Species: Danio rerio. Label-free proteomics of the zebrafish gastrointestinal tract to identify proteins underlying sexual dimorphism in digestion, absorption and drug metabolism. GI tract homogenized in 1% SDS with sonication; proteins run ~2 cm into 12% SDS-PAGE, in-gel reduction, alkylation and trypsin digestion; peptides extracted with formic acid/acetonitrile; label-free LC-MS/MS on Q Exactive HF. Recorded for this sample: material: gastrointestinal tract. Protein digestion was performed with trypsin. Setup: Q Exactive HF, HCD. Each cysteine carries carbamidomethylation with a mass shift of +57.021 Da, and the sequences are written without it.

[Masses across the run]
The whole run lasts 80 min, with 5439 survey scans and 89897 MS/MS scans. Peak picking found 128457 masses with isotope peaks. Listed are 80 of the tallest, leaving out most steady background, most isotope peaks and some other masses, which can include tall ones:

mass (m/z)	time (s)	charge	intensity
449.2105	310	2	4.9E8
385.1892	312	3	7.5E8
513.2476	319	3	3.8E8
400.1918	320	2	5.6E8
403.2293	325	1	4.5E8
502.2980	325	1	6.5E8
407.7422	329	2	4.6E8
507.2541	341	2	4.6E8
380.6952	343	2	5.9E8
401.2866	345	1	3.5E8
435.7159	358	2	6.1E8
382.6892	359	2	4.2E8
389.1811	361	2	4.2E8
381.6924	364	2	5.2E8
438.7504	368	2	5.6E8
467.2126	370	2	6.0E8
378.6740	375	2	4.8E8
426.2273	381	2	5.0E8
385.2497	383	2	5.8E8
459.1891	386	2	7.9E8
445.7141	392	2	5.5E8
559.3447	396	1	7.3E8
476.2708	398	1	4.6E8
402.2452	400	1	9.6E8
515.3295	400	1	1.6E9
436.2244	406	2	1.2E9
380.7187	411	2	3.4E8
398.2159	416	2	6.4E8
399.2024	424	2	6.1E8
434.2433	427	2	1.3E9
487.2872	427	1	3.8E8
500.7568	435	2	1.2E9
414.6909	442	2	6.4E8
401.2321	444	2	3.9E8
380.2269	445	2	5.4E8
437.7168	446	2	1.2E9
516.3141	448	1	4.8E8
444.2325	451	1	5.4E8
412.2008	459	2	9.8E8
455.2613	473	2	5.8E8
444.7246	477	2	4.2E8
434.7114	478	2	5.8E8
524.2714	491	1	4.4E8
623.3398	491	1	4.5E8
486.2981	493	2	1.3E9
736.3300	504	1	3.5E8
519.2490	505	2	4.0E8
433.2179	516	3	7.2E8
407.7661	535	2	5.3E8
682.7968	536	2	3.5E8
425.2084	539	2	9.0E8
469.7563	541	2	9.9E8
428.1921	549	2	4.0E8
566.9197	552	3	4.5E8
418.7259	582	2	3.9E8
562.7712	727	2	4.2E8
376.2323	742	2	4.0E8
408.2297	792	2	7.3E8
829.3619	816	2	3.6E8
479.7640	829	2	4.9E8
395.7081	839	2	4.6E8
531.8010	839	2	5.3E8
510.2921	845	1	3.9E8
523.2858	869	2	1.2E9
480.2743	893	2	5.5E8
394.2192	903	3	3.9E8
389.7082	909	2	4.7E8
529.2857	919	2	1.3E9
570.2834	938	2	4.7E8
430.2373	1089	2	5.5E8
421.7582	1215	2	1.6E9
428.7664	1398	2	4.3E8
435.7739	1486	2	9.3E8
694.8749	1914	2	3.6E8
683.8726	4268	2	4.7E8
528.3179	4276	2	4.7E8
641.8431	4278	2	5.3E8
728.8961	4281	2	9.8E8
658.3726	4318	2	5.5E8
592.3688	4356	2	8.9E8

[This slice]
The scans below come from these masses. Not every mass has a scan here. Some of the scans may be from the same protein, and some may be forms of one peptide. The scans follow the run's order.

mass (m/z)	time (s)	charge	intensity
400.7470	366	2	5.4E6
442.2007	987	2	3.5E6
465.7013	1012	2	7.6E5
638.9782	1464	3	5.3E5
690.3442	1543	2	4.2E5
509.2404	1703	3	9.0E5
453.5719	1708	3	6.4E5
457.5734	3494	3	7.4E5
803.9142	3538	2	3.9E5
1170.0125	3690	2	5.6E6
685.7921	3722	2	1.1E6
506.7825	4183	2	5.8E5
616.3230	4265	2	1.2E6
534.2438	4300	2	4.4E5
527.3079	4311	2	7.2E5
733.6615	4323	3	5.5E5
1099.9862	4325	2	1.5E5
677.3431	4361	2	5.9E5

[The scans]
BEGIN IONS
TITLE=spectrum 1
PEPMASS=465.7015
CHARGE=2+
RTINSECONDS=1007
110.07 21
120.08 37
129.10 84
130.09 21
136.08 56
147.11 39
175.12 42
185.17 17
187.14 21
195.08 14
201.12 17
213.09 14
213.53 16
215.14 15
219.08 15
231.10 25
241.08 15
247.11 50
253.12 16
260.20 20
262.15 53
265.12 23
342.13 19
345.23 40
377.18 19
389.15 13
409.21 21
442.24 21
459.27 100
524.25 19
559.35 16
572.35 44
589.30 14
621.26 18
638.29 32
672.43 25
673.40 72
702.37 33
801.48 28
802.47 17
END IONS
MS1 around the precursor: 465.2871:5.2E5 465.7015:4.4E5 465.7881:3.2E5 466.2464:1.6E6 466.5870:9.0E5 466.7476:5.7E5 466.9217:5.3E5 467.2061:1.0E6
Best candidate: EYNFDSR (98%)
Annotated peaks: 120.08 = immonium F | 136.08 = immonium Y | 175.12 = y1 | 262.15 = y2 | 265.12 = a2 | 377.18 = y3 | 389.15 = b3-18 | 524.25 = y4 | 621.26 = y5-17 | 638.29 = y5

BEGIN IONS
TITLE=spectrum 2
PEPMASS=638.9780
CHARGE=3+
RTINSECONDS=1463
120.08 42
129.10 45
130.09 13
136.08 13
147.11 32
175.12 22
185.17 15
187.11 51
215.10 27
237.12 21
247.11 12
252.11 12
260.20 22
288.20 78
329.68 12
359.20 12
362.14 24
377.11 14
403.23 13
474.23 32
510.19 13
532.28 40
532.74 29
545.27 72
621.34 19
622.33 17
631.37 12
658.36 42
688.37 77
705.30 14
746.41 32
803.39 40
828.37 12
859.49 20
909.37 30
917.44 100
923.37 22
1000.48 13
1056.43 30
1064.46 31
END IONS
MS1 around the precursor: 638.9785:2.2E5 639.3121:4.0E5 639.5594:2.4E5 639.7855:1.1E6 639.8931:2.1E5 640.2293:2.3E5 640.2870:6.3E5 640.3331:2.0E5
Best candidate: TYDRDNSGFIDKNELK (90%)
Annotated peaks: 120.08 = immonium F | 129.10 = y1-18 | 130.09 = y1-17 | 136.08 = immonium Y | 147.11 = y1 | 237.12 = a2 | 247.11 = b2-18 | 260.20 = y2 | 362.14 = b3-18 | 631.37 = y5 | 746.41 = y6 | 828.37 = b14^2+ | 859.49 = y7 | 909.37 = b8 | 1056.43 = b9

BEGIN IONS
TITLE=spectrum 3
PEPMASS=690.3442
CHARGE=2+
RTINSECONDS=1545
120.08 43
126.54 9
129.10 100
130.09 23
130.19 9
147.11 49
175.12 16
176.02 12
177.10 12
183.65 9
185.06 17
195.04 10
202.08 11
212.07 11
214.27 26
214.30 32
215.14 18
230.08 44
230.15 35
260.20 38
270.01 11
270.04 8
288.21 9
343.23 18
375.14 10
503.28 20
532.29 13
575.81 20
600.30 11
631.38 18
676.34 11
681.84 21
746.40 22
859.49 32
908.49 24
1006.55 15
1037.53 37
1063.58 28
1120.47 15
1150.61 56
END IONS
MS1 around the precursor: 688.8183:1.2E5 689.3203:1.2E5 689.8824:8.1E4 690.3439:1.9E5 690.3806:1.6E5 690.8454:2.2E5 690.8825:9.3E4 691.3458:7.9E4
Against scan 2, the neutral mass is about 535.24 Da lighter. Recurring here: scan 2's y1, y2, y5, y6 and y7.
Best candidate: DNSGFIDKNELK (99%)
Annotated peaks: 120.08 = immonium F | 129.10 = y1-18 | 130.09 = y1-17 | 147.11 = y1 | 202.08 = a2 | 212.07 = b2-18 | 230.08 = b2 | 260.20 = y2 | 503.28 = y4 | 532.29 = y9^2+ | 575.81 = y10^2+ | 631.38 = y5 | 681.84 = precursor-17^2+ | 746.40 = y6 | 859.49 = y7 | 1006.55 = y8 | 1063.58 = y9 | 1150.61 = y10

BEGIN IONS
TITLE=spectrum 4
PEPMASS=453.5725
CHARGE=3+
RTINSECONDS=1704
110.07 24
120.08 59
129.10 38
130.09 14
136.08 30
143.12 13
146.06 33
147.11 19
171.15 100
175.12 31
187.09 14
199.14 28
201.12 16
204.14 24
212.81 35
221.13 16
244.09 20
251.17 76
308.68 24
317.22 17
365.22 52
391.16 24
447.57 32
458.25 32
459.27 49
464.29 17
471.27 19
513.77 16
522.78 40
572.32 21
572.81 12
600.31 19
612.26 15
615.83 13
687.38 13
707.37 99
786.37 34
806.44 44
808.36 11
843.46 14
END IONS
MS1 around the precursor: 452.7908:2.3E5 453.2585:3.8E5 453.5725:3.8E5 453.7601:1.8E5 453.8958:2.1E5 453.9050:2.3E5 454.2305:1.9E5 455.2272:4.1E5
Best candidate: no reliable match

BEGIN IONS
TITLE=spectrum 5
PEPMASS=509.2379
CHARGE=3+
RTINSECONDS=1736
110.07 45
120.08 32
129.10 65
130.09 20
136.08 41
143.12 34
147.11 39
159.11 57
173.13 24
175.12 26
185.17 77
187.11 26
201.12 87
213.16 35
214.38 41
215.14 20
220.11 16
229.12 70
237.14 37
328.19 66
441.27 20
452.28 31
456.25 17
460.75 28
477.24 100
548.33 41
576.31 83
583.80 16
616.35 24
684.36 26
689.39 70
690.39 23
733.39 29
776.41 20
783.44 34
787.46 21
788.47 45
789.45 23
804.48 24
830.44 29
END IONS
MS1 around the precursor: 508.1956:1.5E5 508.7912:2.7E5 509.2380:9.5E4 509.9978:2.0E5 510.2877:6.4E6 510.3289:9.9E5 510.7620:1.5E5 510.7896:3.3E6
Best candidate: no confident match

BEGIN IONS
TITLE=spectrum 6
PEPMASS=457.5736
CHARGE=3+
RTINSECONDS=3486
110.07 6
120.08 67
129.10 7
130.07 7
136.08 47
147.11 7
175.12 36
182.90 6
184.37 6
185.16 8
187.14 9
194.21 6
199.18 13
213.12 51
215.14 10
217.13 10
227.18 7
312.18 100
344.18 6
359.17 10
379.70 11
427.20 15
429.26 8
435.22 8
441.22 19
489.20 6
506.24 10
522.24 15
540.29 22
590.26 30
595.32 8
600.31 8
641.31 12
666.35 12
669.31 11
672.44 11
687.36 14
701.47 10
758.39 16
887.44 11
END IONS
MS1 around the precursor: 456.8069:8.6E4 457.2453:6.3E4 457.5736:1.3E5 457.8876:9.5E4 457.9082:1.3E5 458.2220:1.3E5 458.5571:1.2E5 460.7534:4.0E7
Best candidate: QELIEAFVEHR (99%)
Annotated peaks: 110.07 = immonium H | 120.08 = immonium F | 175.12 = y1 | 199.18 = int LI-28 | 227.18 = int LI | 312.18 = y2 | 344.18 = y5^2+ | 379.70 = y6^2+ | 435.22 = y7-18^2+ | 441.22 = y3 | 540.29 = y4 | 666.35 = b6-18 | 687.36 = y5 | 758.39 = y6 | 887.44 = y7
Likely also present: FPFNYIYDHR, charge 3, m/z 457.89; its peaks: 427.20 = y3 | 506.24 = b4 | 590.26 = y4 | 669.31 = b5

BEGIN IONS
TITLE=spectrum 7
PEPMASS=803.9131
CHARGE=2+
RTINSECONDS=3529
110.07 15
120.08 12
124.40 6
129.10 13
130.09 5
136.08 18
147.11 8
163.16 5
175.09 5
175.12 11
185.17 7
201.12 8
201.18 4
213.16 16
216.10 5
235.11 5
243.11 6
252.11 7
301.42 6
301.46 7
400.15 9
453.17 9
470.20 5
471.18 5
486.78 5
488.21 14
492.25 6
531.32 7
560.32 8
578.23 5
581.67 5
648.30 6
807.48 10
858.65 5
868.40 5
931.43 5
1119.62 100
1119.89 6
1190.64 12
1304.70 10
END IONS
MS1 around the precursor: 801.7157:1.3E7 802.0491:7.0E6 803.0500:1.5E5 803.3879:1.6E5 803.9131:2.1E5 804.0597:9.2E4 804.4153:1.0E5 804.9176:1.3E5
Best candidate: SSGANAPSQYITAALR (90%)
Annotated peaks: 136.08 = immonium Y | 175.12 = y1 | 216.10 = int SQ | 243.11 = int GAN | 400.15 = b5-17 | 470.20 = b6-18 | 471.18 = b6-17 | 488.21 = b6 | 492.25 = int SQYI | 531.32 = y5 | 560.32 = y10^2+ | 807.48 = y7 | 1119.62 = y10 | 1190.64 = y11 | 1304.70 = y12

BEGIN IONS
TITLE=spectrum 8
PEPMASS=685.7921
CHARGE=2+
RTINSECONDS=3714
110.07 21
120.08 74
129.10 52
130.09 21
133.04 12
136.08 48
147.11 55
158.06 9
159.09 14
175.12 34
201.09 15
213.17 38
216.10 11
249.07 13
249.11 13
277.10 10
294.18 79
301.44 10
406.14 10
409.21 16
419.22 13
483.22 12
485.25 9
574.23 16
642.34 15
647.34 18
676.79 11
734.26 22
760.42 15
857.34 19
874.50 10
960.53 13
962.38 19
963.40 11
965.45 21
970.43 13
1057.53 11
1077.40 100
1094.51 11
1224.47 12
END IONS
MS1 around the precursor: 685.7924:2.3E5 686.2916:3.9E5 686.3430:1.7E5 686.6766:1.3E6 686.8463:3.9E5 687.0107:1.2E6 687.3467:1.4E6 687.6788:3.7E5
Best candidate: M(ox)FE(-h2o)PACLDDFK (80%)
Annotated peaks: 120.08 = immonium F | 129.10 = y1-18 | 130.09 = y1-17 | 133.04 = immonium C(cam) | 147.11 = y1 | 277.10 = b2-18 | 294.18 = y2 | 406.14 = b3 | 409.21 = y3 | 483.22 = y8^2+ | 574.23 = b5 | 676.79 = precursor-18^2+ | 734.26 = b6 | 962.38 = b8 | 965.45 = y8 | 1077.40 = b9 | 1224.47 = b10

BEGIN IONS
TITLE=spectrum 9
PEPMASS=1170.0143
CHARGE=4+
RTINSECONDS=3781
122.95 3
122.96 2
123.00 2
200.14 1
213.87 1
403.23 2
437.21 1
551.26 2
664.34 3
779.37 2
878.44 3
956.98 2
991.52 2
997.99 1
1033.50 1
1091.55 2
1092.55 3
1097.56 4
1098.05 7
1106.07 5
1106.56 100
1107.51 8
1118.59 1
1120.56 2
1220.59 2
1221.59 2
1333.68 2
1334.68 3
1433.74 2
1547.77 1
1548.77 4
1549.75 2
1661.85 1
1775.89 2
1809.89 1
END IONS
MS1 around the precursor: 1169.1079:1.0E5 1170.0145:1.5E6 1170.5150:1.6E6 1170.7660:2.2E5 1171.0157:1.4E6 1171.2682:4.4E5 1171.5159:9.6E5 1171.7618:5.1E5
Best candidate: unassigned

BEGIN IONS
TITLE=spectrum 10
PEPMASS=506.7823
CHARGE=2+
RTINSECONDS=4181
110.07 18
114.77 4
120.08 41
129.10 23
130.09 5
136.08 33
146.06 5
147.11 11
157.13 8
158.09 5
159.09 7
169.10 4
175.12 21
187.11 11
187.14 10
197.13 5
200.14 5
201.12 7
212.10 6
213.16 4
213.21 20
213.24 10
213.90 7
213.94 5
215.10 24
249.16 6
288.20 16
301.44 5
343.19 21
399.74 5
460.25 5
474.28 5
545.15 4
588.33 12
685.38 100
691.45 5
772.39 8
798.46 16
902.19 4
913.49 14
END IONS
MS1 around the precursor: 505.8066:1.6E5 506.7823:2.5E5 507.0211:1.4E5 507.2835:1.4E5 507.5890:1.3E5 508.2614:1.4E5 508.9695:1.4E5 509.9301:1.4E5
Best candidate: VDLPNWLR (99%)
Annotated peaks: 158.09 = y1-17 | 159.09 = immonium W | 175.12 = y1 | 187.11 = a2 | 212.10 = int PN | 215.10 = b2 | 288.20 = y2 | 343.19 = y5^2+ | 399.74 = y6^2+ | 474.28 = y3 | 588.33 = y4 | 685.38 = y5 | 913.49 = y7

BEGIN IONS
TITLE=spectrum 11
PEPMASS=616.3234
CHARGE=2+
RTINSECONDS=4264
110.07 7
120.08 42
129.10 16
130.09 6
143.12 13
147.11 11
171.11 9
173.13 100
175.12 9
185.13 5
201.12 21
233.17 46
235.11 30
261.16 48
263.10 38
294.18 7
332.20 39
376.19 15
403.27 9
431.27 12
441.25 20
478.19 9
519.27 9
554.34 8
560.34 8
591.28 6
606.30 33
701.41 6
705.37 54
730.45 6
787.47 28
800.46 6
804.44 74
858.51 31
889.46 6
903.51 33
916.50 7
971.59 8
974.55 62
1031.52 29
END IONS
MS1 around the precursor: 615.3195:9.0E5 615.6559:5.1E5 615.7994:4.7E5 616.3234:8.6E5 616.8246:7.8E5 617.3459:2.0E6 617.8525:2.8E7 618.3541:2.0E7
Best candidate: TVDSQFLFFK (99%)
Annotated peaks: 120.08 = immonium F | 129.10 = y1-18 | 130.09 = y1-17 | 147.11 = y1 | 173.13 = a2 | 201.12 = b2 | 294.18 = y2 | 441.25 = y3 | 478.19 = int DSQF | 554.34 = y4 | 701.41 = y5 | 916.50 = y7 | 1031.52 = y8

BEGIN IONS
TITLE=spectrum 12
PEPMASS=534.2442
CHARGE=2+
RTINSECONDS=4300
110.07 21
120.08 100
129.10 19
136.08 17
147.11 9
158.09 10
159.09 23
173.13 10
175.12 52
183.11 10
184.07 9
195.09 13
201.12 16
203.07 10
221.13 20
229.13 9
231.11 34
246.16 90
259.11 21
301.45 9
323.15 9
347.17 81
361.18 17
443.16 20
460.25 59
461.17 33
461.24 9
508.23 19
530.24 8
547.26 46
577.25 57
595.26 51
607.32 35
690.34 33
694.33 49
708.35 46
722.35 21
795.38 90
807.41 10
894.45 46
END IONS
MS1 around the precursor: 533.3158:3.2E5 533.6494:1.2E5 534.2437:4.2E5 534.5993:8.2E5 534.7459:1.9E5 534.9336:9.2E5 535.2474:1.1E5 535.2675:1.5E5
Best candidate: (pyro)-QFSDFLGDR (99%)
Annotated peaks: 120.08 = immonium F | 158.09 = y1-17 | 175.12 = y1 | 231.11 = a2 | 259.11 = b2 | 347.17 = y3 | 443.16 = b4-18 | 460.25 = y4 | 461.17 = b4 | 607.32 = y5 | 722.35 = y6
Likely also present: GHGAGGASIVTFWDAR, charge 3, m/z 534.60; its peaks: 195.09 = b2 | 246.16 = y2 | 361.18 = y3 | 508.23 = b7 | 547.26 = y4 | 595.26 = b8 | 694.33 = y5 | 708.35 = b9 | 795.38 = y6 | 807.41 = b10 | 894.45 = y7

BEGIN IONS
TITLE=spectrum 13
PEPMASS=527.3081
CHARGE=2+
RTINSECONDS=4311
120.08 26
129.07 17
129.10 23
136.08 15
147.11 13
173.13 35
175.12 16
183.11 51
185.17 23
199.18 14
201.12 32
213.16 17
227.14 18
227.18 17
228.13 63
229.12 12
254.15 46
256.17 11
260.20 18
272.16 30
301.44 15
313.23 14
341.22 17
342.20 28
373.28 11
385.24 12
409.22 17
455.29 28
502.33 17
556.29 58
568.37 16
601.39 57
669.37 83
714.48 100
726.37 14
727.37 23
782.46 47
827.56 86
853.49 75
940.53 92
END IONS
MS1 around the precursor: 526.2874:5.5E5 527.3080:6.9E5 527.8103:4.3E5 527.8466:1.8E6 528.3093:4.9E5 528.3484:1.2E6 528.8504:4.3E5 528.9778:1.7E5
Best candidate: ISALLFSFR (99%)
Annotated peaks: 120.08 = immonium F | 173.13 = a2 | 175.12 = y1 | 183.11 = b2-18 | 199.18 = int LL-28 | 201.12 = b2 | 227.18 = int LL | 254.15 = b3-18 | 272.16 = b3 | 385.24 = b4 | 409.22 = y3 | 556.29 = y4 | 669.37 = y5 | 782.46 = y6 | 853.49 = y7 | 940.53 = y8
Likely also present: AGVLLVEILK, charge 2, m/z 527.85; its peaks: 129.07 = b2 | 147.11 = y1 | 228.13 = b3 | 260.20 = y2 | 341.22 = b4 | 373.28 = y3 | 502.33 = y4 | 601.39 = y5 | 714.48 = y6 | 827.56 = y7

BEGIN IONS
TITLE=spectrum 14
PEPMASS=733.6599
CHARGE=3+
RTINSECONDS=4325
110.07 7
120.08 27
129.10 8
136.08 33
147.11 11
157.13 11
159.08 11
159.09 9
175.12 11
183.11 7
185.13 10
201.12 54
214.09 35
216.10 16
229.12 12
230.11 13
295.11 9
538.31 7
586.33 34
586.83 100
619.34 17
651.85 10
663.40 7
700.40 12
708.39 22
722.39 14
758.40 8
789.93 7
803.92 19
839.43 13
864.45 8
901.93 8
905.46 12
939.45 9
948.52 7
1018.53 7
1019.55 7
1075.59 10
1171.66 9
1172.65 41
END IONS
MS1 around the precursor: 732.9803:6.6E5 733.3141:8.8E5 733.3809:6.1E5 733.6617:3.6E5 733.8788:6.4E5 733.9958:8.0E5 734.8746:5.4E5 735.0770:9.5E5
Best candidate: SQTTEDCTEELFDFLHAR (90%)
Annotated peaks: 110.07 = immonium H | 120.08 = immonium F | 175.12 = y1 | 216.10 = b2 | 758.40 = y6 | 905.46 = y7 | 1018.53 = y8

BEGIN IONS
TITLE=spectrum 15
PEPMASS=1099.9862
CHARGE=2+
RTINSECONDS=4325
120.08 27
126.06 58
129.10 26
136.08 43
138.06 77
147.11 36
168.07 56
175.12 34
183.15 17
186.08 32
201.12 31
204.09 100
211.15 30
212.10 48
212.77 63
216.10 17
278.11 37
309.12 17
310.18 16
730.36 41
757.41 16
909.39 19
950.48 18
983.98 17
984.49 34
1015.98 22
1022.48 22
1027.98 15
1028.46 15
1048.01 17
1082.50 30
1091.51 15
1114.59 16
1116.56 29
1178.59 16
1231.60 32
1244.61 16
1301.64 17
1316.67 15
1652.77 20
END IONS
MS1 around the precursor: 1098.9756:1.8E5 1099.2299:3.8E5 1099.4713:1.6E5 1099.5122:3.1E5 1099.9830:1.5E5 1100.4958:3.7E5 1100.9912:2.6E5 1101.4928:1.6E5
Best candidate: SQTTEDCTEELFDFLHAR (55%); alternatively GSDSKAGTCVRFAGSGNEENR (15%)
More than one sequence is compatible with the scan.
Annotated peaks (first sequence): 120.08 = immonium F | 175.12 = y1 | 216.10 = b2 | 1652.77 = y13

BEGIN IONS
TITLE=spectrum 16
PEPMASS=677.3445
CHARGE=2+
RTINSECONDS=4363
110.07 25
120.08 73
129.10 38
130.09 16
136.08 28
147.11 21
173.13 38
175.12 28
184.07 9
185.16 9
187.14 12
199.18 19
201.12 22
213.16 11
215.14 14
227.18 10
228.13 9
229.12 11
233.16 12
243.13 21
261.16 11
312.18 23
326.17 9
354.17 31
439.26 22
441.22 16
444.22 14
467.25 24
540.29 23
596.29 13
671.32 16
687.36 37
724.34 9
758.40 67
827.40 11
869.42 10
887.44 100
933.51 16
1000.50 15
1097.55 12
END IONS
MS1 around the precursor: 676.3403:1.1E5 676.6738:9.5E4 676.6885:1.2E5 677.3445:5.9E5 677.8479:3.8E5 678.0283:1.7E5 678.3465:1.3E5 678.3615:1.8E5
Against scan 6, this peptide measures about 17.02 Da lighter. The peaks in common include that scan's y1, y2, y3, y4, y5, y6 and y7.
Best candidate: (pyro)-QELIEAFVEHR (99%)
Annotated peaks: 110.07 = immonium H | 120.08 = immonium F | 175.12 = y1 | 199.18 = int LI-28 | 201.12 = int VE-28 | 215.14 = int EL-28 | 227.18 = int LI | 229.12 = int VE | 243.13 = int EL | 312.18 = y2 | 326.17 = a3 | 354.17 = b3 | 439.26 = a4 | 441.22 = y3 | 444.22 = y7^2+ | 467.25 = b4 | 540.29 = y4 | 596.29 = b5 | 687.36 = y5 | 758.40 = y6 | 869.42 = y7-18 | 887.44 = y7

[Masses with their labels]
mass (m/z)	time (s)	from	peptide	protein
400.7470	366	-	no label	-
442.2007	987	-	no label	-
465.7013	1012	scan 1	EYNFDSR	cluh
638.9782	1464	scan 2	TYDRDNSGFIDKNELK	pdcd6
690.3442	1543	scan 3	DNSGFIDKNELK	pdcd6
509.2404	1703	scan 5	no label	-
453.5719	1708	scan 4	no label	-
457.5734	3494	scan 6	QELIEAFVEHR	cluh
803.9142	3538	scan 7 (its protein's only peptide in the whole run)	SSGANAPSQYITAALR	usp14 (rests on one peptide)
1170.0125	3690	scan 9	no label	-
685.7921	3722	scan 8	M(ox)FE(-h2o)PACLDDFK (uncertain)	gstm.2, if the peptide is right
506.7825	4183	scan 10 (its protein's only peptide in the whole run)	VDLPNWLR	pisd (rests on one peptide)
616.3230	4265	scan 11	TVDSQFLFFK	rrp1
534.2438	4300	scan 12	(pyro)-QFSDFLGDR	gstm.2
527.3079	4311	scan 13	ISALLFSFR	rrp1
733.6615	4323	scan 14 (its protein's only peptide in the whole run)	SQTTEDCTEELFDFLHAR	uqcrh (rests on one peptide)
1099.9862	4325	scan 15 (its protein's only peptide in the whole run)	SQTTEDCTEELFDFLHAR (uncertain)	uqcrh, if the peptide is right (rests on one peptide)
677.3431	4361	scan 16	(pyro)-QELIEAFVEHR	cluh

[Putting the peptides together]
- Scans 1, 6 and 16: 2 peptides of Clustered mitochondria protein homolog (cluh, A0JMD0). These scans cover residues 651-661 and 1055-1061 of its 1400 residues.
- Scans 2 and 3: 2 peptides of Programmed cell death protein 6 (pdcd6, Q7T3D5). These scans cover residues 95-110 of its 185 residues.
- Scans 11 and 13: 2 peptides of Ribosomal RNA processing protein 1 homolog A (rrp1, A0A8M9QJV2). These scans cover residues 76-94 of its 647 residues.